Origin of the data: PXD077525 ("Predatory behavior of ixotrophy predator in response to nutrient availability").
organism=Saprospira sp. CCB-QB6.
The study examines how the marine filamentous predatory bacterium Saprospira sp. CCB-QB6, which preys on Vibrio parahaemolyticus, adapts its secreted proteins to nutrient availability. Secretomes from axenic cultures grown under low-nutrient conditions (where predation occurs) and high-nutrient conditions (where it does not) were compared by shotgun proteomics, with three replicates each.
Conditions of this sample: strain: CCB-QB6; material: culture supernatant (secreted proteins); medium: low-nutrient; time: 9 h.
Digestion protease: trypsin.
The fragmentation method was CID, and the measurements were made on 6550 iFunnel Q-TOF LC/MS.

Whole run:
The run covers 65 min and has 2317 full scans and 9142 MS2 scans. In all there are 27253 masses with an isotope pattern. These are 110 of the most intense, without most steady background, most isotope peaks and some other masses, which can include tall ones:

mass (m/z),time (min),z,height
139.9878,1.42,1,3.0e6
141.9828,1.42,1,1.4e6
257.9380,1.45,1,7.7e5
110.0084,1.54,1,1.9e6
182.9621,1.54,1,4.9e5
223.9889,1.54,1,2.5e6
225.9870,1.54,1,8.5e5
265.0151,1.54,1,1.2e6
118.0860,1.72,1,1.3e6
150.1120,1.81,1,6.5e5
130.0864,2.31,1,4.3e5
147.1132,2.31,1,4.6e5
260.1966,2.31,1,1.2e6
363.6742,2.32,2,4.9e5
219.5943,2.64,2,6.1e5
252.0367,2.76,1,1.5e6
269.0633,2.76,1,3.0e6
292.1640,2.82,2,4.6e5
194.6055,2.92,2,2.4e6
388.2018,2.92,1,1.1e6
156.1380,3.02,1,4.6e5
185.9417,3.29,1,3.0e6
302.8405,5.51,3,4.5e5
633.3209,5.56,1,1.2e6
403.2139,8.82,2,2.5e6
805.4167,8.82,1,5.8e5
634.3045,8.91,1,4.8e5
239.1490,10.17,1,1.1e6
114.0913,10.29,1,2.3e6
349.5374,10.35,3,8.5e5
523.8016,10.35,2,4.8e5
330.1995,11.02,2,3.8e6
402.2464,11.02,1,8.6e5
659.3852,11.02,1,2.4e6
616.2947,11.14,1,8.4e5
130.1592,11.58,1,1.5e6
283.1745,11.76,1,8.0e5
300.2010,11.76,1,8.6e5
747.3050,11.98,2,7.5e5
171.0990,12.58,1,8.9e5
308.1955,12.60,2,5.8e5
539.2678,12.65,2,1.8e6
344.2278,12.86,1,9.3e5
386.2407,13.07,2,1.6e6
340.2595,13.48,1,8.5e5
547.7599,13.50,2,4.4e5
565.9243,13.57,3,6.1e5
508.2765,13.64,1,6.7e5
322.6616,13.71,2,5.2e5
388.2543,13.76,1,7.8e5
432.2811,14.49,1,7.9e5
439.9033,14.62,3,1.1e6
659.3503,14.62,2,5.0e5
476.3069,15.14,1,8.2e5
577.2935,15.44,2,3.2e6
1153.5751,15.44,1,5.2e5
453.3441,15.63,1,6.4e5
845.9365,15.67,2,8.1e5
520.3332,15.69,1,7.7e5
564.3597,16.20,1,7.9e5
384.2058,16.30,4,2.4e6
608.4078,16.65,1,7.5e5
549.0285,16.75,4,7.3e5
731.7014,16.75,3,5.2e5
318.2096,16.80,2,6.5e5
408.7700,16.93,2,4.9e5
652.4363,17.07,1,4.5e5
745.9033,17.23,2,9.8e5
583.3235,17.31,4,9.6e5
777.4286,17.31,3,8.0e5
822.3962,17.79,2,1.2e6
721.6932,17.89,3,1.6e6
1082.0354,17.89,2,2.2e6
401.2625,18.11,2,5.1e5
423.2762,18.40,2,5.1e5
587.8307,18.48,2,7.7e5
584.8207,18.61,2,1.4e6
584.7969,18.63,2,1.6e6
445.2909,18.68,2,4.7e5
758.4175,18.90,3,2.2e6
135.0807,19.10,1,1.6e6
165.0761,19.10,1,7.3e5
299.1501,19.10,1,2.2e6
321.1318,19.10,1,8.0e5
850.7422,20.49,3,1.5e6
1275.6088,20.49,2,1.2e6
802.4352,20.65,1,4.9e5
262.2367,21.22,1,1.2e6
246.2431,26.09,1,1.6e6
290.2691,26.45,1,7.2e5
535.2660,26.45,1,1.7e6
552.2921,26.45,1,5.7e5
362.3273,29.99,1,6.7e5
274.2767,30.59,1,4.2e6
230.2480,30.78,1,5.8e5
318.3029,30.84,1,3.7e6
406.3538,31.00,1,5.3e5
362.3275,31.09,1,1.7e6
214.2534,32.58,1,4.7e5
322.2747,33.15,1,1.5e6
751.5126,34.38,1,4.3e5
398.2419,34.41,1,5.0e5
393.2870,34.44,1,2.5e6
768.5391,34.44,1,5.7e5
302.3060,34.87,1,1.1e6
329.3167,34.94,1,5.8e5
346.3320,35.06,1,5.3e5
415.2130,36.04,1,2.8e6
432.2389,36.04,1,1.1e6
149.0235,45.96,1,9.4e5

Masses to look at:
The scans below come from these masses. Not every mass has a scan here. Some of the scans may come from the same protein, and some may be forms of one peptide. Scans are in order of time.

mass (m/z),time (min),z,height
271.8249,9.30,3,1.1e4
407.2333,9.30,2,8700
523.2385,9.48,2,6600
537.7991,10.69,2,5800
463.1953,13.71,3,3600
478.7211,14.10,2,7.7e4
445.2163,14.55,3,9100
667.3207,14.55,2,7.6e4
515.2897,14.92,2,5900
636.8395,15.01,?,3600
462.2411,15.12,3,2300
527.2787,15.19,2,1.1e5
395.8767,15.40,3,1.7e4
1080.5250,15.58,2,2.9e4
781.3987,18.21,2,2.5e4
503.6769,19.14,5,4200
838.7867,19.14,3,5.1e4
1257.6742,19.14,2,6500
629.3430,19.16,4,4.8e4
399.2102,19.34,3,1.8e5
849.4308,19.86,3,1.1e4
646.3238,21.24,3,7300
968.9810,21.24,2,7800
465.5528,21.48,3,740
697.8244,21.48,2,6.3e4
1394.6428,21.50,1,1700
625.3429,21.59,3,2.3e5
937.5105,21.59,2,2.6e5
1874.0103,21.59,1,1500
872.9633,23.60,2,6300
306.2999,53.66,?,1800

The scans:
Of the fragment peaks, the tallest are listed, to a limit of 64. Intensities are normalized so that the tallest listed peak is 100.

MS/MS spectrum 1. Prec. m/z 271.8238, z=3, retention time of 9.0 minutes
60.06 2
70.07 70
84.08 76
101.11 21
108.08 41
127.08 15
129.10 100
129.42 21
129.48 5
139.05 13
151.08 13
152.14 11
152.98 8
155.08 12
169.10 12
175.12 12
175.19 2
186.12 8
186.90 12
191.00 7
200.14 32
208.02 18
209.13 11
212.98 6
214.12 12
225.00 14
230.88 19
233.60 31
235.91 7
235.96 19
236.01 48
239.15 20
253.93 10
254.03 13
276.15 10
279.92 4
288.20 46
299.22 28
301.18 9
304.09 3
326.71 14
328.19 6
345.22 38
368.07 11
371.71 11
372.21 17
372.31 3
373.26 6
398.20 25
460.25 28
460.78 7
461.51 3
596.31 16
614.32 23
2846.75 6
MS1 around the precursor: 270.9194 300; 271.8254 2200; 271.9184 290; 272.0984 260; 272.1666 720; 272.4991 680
Top hit: AKGPN[+0.9840]GLR, probability 0.99
Explained peaks:
175.12,y1
288.20,y2
345.22,y3
460.25,y4
614.32,y6
371.71,y7²⁺
200.14,b2
328.19,y3-NH3
239.15,b3-H2O
169.10,b4-NH3²⁺
398.20,int. KGPN[+0.9840]
70.07,imm. P
84.08,imm. K-NH3
101.11,imm. K

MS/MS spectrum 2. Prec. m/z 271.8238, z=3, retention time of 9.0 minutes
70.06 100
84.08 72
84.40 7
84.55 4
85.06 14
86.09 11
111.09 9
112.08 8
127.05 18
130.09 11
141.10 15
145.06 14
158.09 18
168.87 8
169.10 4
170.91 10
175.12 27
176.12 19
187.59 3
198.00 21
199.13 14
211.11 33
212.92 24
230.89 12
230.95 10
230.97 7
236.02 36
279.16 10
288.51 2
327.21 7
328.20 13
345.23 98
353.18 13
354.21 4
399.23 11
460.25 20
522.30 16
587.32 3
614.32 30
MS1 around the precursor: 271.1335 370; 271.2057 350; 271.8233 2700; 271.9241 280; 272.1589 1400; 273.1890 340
The same precursor as scan 1 and at about the same time. The peaks in common include that scan's y1, y3, y4 and y6.
Top hit: AKGPN[+0.9840]GLR, probability 0.99
Explained peaks:
175.12,y1
345.23,y3
460.25,y4
279.16,y5²⁺
614.32,y6
354.21,b4
158.09,y1-NH3
328.20,y3-NH3
169.10,b4-NH3²⁺
70.06,imm. P
84.08,imm. K-NH3
86.09,imm. L/I

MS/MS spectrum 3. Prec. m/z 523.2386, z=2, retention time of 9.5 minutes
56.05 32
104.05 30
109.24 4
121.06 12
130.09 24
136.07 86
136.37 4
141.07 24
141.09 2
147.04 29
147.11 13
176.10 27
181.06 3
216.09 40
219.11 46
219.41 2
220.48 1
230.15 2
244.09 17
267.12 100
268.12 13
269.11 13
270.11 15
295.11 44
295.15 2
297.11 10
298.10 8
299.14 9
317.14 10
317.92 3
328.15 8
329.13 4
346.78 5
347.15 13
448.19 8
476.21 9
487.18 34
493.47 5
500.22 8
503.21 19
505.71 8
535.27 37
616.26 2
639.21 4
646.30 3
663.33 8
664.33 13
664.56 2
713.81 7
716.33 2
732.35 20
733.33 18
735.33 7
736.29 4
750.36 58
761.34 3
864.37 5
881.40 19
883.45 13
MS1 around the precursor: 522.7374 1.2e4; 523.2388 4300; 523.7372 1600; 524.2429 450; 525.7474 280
Top hit: YMSQTGETK with an M+1 precursor, probability 0.99
Explained peaks:
147.11,y1
535.27,y5
663.33,y6
750.36,y7
881.40,y8
295.11,b2
130.09,y1-NH3
230.15,y2-H2O
646.30,y6-NH3
732.35,y7-H2O
733.33,y7-NH3
864.37,y8-NH3
267.12,a2
299.14,int. SQT-H2O
317.14,int. SQT
448.19,int. MSQT
104.05,imm. M
136.07,imm. Y
664.33,y6 13C

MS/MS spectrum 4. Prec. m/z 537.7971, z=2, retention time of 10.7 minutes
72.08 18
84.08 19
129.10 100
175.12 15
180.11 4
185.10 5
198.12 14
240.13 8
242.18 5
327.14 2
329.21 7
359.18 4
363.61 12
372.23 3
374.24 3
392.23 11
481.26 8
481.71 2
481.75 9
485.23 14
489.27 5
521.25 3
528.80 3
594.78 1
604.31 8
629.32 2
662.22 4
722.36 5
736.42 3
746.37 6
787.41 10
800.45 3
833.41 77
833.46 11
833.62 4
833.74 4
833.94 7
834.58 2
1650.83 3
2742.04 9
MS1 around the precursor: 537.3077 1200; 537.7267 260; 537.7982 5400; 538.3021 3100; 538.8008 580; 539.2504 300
Top hit: LKSAAS[+27.9949]LNSR, probability 0.85
Explained peaks:
175.12,y1
489.27,y4
604.31,y5
746.37,y7
833.41,y8
481.26,y9²⁺
242.18,b2
329.21,b3
528.80,precursor-H2O²⁺
84.08,imm. K-NH3
481.75,y9²⁺ 13C

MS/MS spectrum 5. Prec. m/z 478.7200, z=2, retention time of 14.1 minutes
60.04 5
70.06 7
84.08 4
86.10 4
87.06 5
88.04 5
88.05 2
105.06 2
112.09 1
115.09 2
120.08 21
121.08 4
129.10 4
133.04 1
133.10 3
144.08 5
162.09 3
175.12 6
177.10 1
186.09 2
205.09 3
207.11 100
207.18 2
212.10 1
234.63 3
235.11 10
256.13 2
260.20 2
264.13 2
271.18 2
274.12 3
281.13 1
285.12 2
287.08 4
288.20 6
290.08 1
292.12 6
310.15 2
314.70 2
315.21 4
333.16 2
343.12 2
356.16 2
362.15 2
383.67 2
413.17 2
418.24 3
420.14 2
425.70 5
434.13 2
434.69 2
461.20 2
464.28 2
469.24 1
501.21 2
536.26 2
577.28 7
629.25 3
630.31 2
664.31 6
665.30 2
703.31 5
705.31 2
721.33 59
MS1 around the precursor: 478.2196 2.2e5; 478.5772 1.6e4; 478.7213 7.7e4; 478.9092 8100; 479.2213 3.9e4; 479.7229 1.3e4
Top hit: SFGSC[+57.0215]ELR with an M+1 precursor, probability 0.95
Explained peaks:
175.12,y1
288.20,y2
577.28,y4
664.31,y5
721.33,y6
235.11,b2
292.12,b3
271.18,y2-NH3
703.31,y6-H2O
425.70,y7-H2O²⁺
274.12,b3-H2O
60.04,a1
207.11,a2
264.13,a3
177.10,int. FG-CO
205.09,int. FG
290.08,int. C[+57.0215]E
86.10,imm. L/I
112.09,imm. R-NH3
120.08,imm. F
133.04,imm. C(cam)
121.08,imm. F 13C

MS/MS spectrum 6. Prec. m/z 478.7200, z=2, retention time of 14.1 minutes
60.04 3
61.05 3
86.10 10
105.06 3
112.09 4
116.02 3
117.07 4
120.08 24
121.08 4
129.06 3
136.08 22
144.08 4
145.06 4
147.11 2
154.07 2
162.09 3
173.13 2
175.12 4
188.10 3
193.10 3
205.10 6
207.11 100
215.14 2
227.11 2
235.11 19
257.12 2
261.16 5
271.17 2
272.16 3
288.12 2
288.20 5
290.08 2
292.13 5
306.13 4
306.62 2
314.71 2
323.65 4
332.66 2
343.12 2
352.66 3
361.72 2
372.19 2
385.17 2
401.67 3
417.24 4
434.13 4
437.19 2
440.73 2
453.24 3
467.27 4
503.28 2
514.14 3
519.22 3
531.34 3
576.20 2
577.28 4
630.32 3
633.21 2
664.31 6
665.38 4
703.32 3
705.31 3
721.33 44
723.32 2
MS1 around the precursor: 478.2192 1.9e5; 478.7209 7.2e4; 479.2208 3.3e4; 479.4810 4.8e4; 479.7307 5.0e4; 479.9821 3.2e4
Top hit: SFGSC[+57.0215]ELR with an M+1 precursor, probability 0.99
Explained peaks:
175.12,y1
288.20,y2
417.24,y3
577.28,y4
664.31,y5
332.66,y5²⁺
721.33,y6
235.11,b2
292.13,b3
271.17,y2-NH3
323.65,y5-H2O²⁺
703.32,y6-H2O
60.04,a1
207.11,a2
205.10,int. FG
290.08,int. C[+57.0215]E
86.10,imm. L/I
112.09,imm. R-NH3
120.08,imm. F

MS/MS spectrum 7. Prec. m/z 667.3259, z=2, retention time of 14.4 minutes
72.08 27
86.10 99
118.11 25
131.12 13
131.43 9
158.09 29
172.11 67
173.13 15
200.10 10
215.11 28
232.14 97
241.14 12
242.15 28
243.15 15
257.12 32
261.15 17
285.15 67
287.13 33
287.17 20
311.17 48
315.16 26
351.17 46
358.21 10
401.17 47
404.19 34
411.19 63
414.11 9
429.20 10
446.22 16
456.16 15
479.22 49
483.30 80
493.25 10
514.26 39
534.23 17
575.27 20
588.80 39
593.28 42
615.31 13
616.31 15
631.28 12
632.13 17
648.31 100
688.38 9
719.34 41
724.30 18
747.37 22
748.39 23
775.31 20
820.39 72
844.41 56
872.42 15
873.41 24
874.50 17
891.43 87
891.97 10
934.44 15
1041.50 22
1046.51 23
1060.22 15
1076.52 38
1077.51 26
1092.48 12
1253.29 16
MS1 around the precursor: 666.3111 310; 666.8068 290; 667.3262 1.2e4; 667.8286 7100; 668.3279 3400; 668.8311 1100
Top hit: GTVGQATAPFDGGR, probability 0.95
Explained peaks:
232.14,y2
404.19,y4
648.31,y6
820.39,y8
891.43,y9
446.22,y9²⁺
514.26,b6
615.31,b7
158.09,y1-NH3
215.11,y2-NH3
534.23,y5-NH3
631.28,y6-NH3
351.17,y7-H2O²⁺
873.41,y9-H2O
72.08,imm. V

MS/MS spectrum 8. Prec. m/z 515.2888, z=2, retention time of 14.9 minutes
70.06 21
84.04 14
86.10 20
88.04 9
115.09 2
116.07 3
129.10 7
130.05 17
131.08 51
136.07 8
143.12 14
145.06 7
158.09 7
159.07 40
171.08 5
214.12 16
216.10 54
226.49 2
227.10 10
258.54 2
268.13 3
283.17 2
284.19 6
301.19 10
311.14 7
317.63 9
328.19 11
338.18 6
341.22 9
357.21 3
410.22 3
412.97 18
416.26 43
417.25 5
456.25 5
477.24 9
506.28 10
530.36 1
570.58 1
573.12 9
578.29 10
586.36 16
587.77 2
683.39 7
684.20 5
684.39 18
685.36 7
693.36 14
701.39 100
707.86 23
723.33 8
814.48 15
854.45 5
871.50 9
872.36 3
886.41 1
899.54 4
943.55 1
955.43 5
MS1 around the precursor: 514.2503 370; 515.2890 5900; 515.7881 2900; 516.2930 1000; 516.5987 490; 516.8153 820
Top hit: SAGLN[+0.9840]GLVAAR, probability 0.99
Explained peaks:
416.26,y4
586.36,y6
701.39,y7
814.48,y8
871.50,y9
216.10,b3
158.09,y1-NH3
131.08,a2
506.28,precursor-H2O²⁺
341.22,int. GLVA
86.10,imm. L/I

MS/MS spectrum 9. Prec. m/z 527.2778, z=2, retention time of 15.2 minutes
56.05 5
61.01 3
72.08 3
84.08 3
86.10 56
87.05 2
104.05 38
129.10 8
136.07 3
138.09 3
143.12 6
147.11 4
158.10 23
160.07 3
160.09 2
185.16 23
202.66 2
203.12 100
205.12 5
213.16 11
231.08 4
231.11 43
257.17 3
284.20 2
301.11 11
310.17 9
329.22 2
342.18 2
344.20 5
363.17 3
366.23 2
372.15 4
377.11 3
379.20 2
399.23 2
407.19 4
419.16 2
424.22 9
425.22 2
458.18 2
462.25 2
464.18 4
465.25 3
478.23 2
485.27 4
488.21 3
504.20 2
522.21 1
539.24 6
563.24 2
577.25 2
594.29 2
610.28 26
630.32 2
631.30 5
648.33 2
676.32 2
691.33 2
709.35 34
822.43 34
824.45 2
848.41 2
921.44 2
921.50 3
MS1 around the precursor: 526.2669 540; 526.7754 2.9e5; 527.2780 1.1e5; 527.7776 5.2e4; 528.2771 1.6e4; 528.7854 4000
Top hit: MVIVADNYK with an M+1 precursor, probability 0.99
Explained peaks:
147.11,y1
310.17,y2
424.22,y3
539.24,y4
610.28,y5
709.35,y6
822.43,y7
921.50,y8
231.11,b2
344.20,b3
129.10,y1-H2O
407.19,y3-NH3
522.21,y4-NH3
691.33,y6-H2O
203.12,a2
185.16,int. VI-CO
213.16,int. VI
284.20,int. IVA
301.11,int. ADN
464.18,int. ADNY
72.08,imm. V
84.08,imm. K-NH3
86.10,imm. L/I
104.05,imm. M
136.07,imm. Y

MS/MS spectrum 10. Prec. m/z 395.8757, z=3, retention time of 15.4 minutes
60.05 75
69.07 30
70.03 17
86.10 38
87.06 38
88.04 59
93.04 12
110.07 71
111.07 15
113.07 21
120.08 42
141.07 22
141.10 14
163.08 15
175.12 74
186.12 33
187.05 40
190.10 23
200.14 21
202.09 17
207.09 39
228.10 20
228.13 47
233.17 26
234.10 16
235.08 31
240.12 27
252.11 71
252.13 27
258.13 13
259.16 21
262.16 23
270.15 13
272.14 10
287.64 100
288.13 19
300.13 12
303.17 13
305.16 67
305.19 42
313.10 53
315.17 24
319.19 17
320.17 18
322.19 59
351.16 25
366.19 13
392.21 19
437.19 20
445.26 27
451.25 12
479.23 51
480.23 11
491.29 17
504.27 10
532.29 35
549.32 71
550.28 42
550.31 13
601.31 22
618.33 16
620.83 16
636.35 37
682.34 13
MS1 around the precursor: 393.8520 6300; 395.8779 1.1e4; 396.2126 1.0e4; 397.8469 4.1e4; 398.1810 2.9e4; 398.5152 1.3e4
Top hit: HNINASNIFR, probability 0.99
Explained peaks:
175.12,y1
322.19,y2
549.32,y4
636.35,y5
252.11,b2
479.23,b4
240.12,b4²⁺
550.28,b5
305.16,y2-NH3
532.29,y4-NH3
234.10,b2-H2O
235.08,b2-NH3
451.25,a4
315.17,int. SNI
60.05,imm. S
86.10,imm. L/I
87.06,imm. N
110.07,imm. H
120.08,imm. F

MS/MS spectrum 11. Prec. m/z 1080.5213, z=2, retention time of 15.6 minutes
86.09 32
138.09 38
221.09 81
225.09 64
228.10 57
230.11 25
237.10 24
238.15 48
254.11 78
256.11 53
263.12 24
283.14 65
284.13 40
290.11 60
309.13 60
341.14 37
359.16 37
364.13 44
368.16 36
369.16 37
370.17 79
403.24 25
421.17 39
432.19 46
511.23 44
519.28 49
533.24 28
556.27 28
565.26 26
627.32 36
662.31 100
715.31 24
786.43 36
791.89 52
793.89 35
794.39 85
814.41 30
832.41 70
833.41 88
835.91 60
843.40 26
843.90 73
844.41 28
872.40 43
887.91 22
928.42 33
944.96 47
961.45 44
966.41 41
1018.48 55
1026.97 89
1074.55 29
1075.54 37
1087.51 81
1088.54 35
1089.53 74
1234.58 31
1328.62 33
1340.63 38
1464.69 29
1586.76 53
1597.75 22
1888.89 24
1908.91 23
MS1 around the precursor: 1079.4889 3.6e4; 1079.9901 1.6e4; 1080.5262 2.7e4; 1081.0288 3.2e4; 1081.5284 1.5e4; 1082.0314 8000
Top hit: ASLNSTPGQ[+0.9840]TQIEGIPSSESR, probability 0.45 / ASLNSTPGQTQ[+0.9840]IEGIPSSESR, probability 0.45
Localization is not certain.
Explained peaks, taking the likeliest candidate:
565.26,y5
662.31,y6
832.41,y8
961.45,y9
1074.55,y10
1586.76,y15
793.89,y15²⁺
844.41,y16²⁺
887.91,y17²⁺
1888.89,y18
944.96,y18²⁺
1328.62,b13
814.41,y8-H2O
835.91,y16-NH3²⁺
556.27,b6-H2O
284.13,int. PGQ[+0.9840]
359.16,int. Q[+0.9840]TQ
1075.54,y10 13C

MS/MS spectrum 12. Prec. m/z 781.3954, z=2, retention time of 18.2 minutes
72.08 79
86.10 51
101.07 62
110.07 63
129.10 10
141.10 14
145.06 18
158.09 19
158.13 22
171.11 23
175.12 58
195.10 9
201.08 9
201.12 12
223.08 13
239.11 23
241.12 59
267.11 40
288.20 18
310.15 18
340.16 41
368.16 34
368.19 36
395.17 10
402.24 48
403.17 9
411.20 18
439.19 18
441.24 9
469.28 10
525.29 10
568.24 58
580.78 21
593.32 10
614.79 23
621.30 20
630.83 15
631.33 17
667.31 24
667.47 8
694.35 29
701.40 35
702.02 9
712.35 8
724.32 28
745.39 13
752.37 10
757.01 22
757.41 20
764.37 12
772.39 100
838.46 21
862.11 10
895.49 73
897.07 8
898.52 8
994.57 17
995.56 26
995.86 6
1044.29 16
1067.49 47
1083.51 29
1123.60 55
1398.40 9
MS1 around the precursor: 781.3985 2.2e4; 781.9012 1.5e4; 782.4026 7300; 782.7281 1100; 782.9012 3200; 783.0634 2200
Top hit: T[+27.9949]ATHEVGHWLNLR, probability 0.40 / [+27.9949]-TATHEVGHWLNLR, probability 0.25 / TAT[+27.9949]HEVGHWLNLR, probability 0.20
Localization is not certain.
Explained peaks, taking the likeliest candidate:
175.12,y1
288.20,y2
402.24,y3
701.40,y5
838.46,y6
895.49,y7
994.57,y8
1123.60,y9
630.83,y10²⁺
201.08,b2
439.19,b4
568.24,b5
667.31,b6
724.32,b7
580.78,b10²⁺
694.35,b12²⁺
158.09,y1-NH3
772.39,precursor-H2O²⁺
239.11,int. TH
267.11,int. HE
310.15,int. ATH
368.16,int. THE
72.08,imm. V
86.10,imm. L/I
110.07,imm. H
631.33,y10²⁺ 13C

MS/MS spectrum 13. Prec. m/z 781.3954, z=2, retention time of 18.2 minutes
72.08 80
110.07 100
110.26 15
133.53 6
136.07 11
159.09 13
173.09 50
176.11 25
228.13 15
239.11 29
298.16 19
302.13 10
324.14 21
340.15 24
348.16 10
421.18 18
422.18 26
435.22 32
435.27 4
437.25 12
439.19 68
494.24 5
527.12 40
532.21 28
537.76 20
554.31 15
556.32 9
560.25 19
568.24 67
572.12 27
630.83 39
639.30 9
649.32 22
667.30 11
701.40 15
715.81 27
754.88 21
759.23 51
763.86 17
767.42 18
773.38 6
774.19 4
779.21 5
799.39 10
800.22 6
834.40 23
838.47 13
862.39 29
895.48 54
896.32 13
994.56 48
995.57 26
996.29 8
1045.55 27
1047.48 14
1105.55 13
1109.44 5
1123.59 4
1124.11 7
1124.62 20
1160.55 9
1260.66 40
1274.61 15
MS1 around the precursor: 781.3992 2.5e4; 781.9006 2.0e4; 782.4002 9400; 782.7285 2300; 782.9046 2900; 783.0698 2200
Top hit: TAT[+27.9949]HEVGHWLNLR, probability 0.75 / T[+27.9949]ATHEVGHWLNLR, probability 0.10 / [+27.9949]-TATHEVGHWLNLR, probability 0.05
Localization is not certain.
Explained peaks, taking the likeliest candidate:
701.40,y5
838.47,y6
895.48,y7
994.56,y8
1123.59,y9
1260.66,y10
630.83,y10²⁺
173.09,b2
302.13,b3
439.19,b4
568.24,b5
667.30,b6
1047.48,b9
1160.55,b10
1274.61,b11
421.18,b4-H2O
228.13,int. LN
324.14,int. HW
72.08,imm. V
110.07,imm. H
159.09,imm. W

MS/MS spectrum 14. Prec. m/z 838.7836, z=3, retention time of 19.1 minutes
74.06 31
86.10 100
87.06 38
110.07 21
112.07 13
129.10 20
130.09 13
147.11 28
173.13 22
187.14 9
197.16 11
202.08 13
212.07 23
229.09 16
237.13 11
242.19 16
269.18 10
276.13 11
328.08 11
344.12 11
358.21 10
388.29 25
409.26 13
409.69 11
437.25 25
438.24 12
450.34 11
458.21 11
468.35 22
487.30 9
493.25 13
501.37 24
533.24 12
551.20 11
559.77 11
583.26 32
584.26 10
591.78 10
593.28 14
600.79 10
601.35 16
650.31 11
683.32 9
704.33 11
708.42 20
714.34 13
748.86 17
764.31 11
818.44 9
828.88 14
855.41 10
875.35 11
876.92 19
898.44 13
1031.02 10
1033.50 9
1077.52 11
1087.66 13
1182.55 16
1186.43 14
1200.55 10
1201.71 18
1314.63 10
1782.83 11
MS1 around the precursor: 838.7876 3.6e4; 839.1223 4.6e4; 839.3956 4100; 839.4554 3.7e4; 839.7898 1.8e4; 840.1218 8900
Top hit: SIVHPSYNSNTLNNDIMLIKLK, probability 0.99
Explained peaks:
147.11,y1
74.06,y1²⁺
388.29,y3
501.37,y4
487.30,y8²⁺
1087.66,y9
1201.71,y10
601.35,y10²⁺
708.42,y12²⁺
437.25,b4
898.44,b8
493.25,b9²⁺
1200.55,b11
600.79,b11²⁺
714.34,b13²⁺
828.88,b15²⁺
129.10,y1-H2O
130.09,y1-NH3
242.19,y2-H2O
1031.02,y18-NH3²⁺
1182.55,b11-H2O
591.78,b11-H2O²⁺
876.92,b16-NH3²⁺
173.13,a2
409.26,a4
202.08,int. NS
229.09,int. NN
237.13,int. VH
344.12,int. NND
358.21,int. IML
468.35,int. LIKL
86.10,imm. L/I
87.06,imm. N
110.07,imm. H

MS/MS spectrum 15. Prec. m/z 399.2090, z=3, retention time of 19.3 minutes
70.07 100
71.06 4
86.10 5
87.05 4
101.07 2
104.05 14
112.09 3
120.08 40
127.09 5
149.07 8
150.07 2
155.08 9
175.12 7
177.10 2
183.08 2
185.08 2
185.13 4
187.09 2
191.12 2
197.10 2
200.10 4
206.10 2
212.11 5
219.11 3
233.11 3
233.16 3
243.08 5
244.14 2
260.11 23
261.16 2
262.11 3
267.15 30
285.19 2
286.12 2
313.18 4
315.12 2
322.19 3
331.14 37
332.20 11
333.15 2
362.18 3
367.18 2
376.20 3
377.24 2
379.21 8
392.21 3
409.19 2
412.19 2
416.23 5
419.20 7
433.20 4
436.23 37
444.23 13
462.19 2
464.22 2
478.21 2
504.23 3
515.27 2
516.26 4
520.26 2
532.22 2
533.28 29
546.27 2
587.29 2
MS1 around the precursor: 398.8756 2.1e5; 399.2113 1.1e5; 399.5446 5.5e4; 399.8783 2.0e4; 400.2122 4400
Top hit: MQALFAPGGFR with an M+1 precursor, probability 0.99
Explained peaks:
175.12,y1
322.19,y2
379.21,y3
436.23,y4
533.28,y5
267.15,y5²⁺
376.20,y7²⁺
260.11,b2
331.14,b3
444.23,b4
362.18,y3-NH3
419.20,y4-NH3
516.26,y5-NH3
587.29,y6-NH3
243.08,b2-NH3
416.23,a4
127.09,int. PG-CO
155.08,int. PG
200.10,int. QA
219.11,int. FA
261.16,int. LF
332.20,int. ALF
70.07,imm. P
86.10,imm. L/I
101.07,imm. Q
104.05,imm. M
120.08,imm. F

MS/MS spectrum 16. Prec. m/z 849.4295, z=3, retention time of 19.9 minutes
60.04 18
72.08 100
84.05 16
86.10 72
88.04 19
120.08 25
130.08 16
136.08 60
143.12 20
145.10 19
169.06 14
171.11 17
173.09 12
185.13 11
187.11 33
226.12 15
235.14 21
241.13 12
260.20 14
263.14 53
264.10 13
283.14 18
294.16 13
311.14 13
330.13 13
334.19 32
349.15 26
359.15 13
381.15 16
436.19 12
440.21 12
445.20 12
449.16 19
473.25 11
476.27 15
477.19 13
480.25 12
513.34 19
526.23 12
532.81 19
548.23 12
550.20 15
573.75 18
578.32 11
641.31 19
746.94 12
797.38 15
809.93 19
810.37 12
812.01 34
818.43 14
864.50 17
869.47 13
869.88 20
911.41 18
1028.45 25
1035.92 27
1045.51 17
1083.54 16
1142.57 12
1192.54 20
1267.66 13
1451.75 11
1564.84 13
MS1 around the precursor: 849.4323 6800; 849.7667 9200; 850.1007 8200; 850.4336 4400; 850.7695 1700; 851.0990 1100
Top hit: VYFDVDATAIN[+0.9840]ASNISHVDGPVLK, probability 0.50 / VYFDVDATAINASN[+0.9840]ISHVDGPVLK, probability 0.35
Localization is not certain.
Explained peaks, taking the likeliest candidate:
260.20,y2
513.34,y5
864.50,y8
476.27,y9²⁺
532.81,y10²⁺
1451.75,y14
1564.84,y15
818.43,y16²⁺
1142.57,y22²⁺
263.14,b2
810.37,b7
911.41,b8
809.93,y16-NH3²⁺
1192.54,b11-H2O
235.14,a2
185.13,int. AI
283.14,int. YF-CO
311.14,int. YF
330.13,int. DVD
359.15,int. DATA
60.04,imm. S
72.08,imm. V
86.10,imm. L/I
88.04,imm. D
120.08,imm. F
136.08,imm. Y

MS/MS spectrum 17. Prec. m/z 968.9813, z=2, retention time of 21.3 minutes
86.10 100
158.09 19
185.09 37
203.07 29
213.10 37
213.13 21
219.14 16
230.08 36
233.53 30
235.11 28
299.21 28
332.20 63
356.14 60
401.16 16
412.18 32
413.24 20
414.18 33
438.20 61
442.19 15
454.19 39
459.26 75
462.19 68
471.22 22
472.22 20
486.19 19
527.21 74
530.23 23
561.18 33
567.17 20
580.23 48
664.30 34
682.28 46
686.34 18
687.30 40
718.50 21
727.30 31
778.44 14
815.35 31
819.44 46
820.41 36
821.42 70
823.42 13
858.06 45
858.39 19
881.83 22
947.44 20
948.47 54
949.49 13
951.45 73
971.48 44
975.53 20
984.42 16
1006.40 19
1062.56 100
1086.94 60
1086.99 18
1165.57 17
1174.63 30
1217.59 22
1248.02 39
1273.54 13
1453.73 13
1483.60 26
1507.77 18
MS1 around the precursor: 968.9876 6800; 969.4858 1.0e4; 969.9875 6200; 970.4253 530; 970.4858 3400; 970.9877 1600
Top hit: SGN[+0.9840]GLDFALIETASTNGIR, probability 0.65
Explained peaks:
459.26,y4
819.44,y8
948.47,y9
1174.63,y11
1507.77,y14
158.09,y1-NH3
412.18,b5-H2O
527.21,b6-H2O
858.39,b9-H2O
971.48,b10-H2O
401.16,int. N[+0.9840]GLD
86.10,imm. L/I

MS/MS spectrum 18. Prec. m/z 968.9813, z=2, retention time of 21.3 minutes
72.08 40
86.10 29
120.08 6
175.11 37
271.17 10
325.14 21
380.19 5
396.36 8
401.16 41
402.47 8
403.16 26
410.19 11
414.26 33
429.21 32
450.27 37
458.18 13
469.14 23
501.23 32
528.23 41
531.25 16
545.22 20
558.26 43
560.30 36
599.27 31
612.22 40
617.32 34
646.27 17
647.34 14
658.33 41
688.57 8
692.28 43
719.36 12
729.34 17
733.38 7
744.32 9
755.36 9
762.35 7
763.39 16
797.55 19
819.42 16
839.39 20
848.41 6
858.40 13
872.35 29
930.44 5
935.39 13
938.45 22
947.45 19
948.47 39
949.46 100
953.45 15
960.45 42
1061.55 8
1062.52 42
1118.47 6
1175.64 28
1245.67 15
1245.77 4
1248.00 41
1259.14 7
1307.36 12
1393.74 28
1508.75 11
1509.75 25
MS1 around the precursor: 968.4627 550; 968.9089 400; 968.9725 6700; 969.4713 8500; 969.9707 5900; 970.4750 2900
Top hit: no confident match

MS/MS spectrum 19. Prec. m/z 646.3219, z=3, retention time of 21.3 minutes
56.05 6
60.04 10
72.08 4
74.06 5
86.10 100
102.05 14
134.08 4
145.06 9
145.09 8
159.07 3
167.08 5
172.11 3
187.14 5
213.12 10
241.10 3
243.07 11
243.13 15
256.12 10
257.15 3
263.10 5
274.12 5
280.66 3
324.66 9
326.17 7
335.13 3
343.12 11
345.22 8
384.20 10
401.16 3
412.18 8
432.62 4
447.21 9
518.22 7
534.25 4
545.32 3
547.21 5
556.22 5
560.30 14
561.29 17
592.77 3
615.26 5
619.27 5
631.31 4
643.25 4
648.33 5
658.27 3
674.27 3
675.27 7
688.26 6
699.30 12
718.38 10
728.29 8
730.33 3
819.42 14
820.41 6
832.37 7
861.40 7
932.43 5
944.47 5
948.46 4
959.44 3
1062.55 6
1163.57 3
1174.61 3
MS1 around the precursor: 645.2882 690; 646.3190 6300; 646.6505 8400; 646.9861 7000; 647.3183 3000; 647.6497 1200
Top hit: SGN[+0.9840]GLDFALIETASTNGIR, probability 0.40
Explained peaks:
345.22,y3
560.30,y5
280.66,y5²⁺
718.38,y7
819.42,y8
948.46,y9
1174.61,y11
145.06,b2
412.18,b5-H2O
674.27,b7-H2O
60.04,a1
401.16,int. N[+0.9840]GLD
74.06,imm. T
86.10,imm. L/I
102.05,imm. E

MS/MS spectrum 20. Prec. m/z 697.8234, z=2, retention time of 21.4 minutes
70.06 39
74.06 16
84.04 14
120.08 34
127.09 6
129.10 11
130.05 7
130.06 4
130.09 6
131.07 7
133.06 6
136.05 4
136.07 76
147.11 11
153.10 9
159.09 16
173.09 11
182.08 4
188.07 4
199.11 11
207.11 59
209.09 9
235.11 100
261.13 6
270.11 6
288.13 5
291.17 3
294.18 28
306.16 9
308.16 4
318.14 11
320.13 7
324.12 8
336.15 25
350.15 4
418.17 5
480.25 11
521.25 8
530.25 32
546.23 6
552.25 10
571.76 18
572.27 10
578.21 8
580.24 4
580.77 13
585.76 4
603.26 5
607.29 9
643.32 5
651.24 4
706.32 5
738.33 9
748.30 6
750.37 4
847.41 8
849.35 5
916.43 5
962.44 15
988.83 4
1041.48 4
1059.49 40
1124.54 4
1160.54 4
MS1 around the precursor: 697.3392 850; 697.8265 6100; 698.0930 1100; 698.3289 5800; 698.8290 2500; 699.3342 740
Top hit: YATPN[+0.9840]GFYWFK, probability 0.99
Explained peaks:
147.11,y1
294.18,y2
480.25,y3
643.32,y4
847.41,y6
962.44,y7
1059.49,y8
530.25,y8²⁺
1160.54,y9
580.77,y9²⁺
235.11,b2
336.15,b3
129.10,y1-H2O
130.09,y1-NH3
571.76,y9-H2O²⁺
607.29,y10-H2O²⁺
318.14,b3-H2O
207.11,a2
308.16,a3
199.11,int. TP
270.11,int. PN[+0.9840]G
350.15,int. YW
580.24,int. PN[+0.9840]GFY
70.06,imm. P
74.06,imm. T
120.08,imm. F
136.07,imm. Y
159.09,imm. W

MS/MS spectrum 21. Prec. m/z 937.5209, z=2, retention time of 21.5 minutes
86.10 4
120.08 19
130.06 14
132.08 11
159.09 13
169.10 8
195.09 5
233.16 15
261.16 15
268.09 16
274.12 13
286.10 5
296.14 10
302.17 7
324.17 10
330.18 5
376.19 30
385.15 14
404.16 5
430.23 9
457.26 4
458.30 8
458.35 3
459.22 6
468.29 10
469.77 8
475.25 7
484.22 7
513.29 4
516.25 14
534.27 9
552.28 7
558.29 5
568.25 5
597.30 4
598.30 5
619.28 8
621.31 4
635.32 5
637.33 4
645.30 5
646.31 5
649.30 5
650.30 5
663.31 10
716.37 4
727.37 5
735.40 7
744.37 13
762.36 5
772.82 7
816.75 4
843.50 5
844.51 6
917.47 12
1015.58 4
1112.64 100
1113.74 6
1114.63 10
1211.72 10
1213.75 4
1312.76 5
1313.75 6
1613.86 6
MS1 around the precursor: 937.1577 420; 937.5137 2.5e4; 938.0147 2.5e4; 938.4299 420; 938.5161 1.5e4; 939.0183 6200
Top hit: FIDWTVPATVTGQGLIR, probability 0.90
Explained peaks:
458.30,y4
843.50,y8
1015.58,y10
1112.64,y11
1211.72,y12
1312.76,y13
1613.86,y15
261.16,b2
376.19,b3
663.31,b5
645.30,b5-H2O
744.37,b6-H2O
233.16,a2
635.32,a5
169.10,int. PA
302.17,int. TVT
516.25,int. IDWT
86.10,imm. L/I
120.08,imm. F
159.09,imm. W
844.51,y8 13C
1313.75,y13 13C

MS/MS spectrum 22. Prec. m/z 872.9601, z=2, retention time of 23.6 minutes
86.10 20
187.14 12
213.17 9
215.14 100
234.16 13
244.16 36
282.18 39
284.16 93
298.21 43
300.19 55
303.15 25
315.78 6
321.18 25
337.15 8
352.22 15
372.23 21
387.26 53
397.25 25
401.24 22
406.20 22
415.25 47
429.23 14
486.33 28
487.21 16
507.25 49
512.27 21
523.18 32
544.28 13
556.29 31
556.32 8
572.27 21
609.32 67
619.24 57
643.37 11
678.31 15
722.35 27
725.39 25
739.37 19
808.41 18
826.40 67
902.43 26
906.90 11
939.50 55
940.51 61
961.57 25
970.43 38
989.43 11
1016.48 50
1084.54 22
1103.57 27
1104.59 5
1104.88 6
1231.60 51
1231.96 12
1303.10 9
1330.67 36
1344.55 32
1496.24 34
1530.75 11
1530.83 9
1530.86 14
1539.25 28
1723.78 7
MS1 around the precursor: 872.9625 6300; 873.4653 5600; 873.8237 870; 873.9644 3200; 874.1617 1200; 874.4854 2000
Top hit: ITSLVEYLSYFGGAPK, probability 0.99
Explained peaks:
244.16,y2
372.23,y4
739.37,y7
826.40,y8
939.50,y9
1231.60,y11
1330.67,y12
215.14,b2
415.25,b4
643.37,b6
722.35,y7-NH3
808.41,y8-H2O
1084.54,y10-H2O
284.16,b3-H2O
397.25,b4-H2O
187.14,a2
282.18,int. SLV-H2O
300.19,int. SLV
401.24,int. TSLV
406.20,int. EYL
429.23,int. SLVE
940.51,y9 13C

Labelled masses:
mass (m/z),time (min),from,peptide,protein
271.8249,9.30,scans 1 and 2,AKGPN[+0.9840]GLR,PDK repeat-containing protein (J1I2N2)
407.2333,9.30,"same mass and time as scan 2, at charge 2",AKGPN[+0.9840]GLR,PDK repeat-containing protein (J1I2N2)
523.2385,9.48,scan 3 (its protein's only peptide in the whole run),YMSQTGETK with an M+1 precursor,Outer membrane protein beta-barrel domain-containing protein (J1I660) (rests on one peptide)
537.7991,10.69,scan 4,LKSAAS[+27.9949]LNSR,"PRSS1 of Bos taurus, a contaminant"
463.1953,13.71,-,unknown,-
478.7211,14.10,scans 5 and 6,SFGSC[+57.0215]ELR with an M+1 precursor,Regulatory P domain of subtilisin-like proprotein convertase (J0P663)
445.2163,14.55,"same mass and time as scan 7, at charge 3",GTVGQATAPFDGGR,MAM domain-containing protein (H6L1Y3)
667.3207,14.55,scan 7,GTVGQATAPFDGGR,MAM domain-containing protein (H6L1Y3)
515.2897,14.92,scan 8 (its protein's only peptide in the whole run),SAGLN[+0.9840]GLVAAR,DUF3308 domain-containing protein (J0XWC2) (rests on one peptide)
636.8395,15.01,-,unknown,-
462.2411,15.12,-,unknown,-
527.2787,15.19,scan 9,MVIVADNYK with an M+1 precursor,Regulatory P domain of subtilisin-like proprotein convertase (J0P663)
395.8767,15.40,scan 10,HNINASNIFR,Carboxypeptidase regulatory-like domain-containing protein (J1I3K0)
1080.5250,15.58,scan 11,ASLNSTPGQ[+0.9840]TQIEGIPSSESR (site uncertain),Carboxypeptidase regulatory-like domain-containing protein (J1I3K0)
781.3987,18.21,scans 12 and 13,TAT[+27.9949]HEVGHWLNLR (site uncertain),MAM domain-containing protein (H6L1Y3)
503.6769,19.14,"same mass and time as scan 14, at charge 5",SIVHPSYNSNTLNNDIMLIKLK,"PRSS1 of Bos taurus, a contaminant"
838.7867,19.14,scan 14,SIVHPSYNSNTLNNDIMLIKLK,"PRSS1 of Bos taurus, a contaminant"
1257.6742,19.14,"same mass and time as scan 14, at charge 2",SIVHPSYNSNTLNNDIMLIKLK,"PRSS1 of Bos taurus, a contaminant"
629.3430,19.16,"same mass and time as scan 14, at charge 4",SIVHPSYNSNTLNNDIMLIKLK,"PRSS1 of Bos taurus, a contaminant"
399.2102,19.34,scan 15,MQALFAPGGFR with an M+1 precursor,MAM domain-containing protein (H6L1Y3)
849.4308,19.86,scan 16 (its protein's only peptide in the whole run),VYFDVDATAIN[+0.9840]ASNISHVDGPVLK (site uncertain),IPT/TIG domain-containing protein (J0PAT8) (rests on one peptide)
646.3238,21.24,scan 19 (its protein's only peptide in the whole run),SGN[+0.9840]GLDFALIETASTNGIR (only a guess),"Endonuclease i (H6LA95), if the peptide is right (rests on one peptide)"
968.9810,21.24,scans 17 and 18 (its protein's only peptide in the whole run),SGN[+0.9840]GLDFALIETASTNGIR (uncertain),"Endonuclease i (H6LA95), if the peptide is right (rests on one peptide)"
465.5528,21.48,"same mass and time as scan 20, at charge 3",YATPN[+0.9840]GFYWFK,PKD domain protein (J1I8C9)
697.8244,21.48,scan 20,YATPN[+0.9840]GFYWFK,PKD domain protein (J1I8C9)
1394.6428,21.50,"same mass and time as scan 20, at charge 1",YATPN[+0.9840]GFYWFK,PKD domain protein (J1I8C9)
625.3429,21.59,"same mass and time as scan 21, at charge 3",FIDWTVPATVTGQGLIR,PDK repeat-containing protein (J1I2N2)
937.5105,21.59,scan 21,FIDWTVPATVTGQGLIR,PDK repeat-containing protein (J1I2N2)
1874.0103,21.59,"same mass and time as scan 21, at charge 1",FIDWTVPATVTGQGLIR,PDK repeat-containing protein (J1I2N2)
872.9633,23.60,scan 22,ITSLVEYLSYFGGAPK,Cytoplasmic fibril protein (H6L5D8)
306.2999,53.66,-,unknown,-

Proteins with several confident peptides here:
- Scans 1, 2 and 21: 2 peptides of PDK repeat-containing protein (SapgrDRAFT_0822, J1I2N2, Saprospira grandis). These scans cover residues 688-704 and 790-797 of its 1567 residues.
- Scans 4 and 14: 2 peptides of Serine protease 1 (PRSS1, P00760, Bos taurus), a common contaminant. These scans cover residues 93-122 of its 246 residues.
- Scans 5, 6 and 9: 2 peptides of Regulatory P domain of subtilisin-like proprotein convertase (SapgrDRAFT_1234, J0P663, Saprospira grandis). These scans cover residues 185-192 and 238-246 of its 1283 residues.
- Scans 7, 12, 13 and 15: 3 peptides of MAM domain-containing protein (SGRA_0782, H6L1Y3, Saprospira grandis). These scans cover residues 215-241 and 304-314 of its 876 residues.
- Scans 10 and 11: 2 peptides of Carboxypeptidase regulatory-like domain-containing protein (SapgrDRAFT_1579, J1I3K0, Saprospira grandis). These scans cover residues 298-318 and 513-522 of its 525 residues.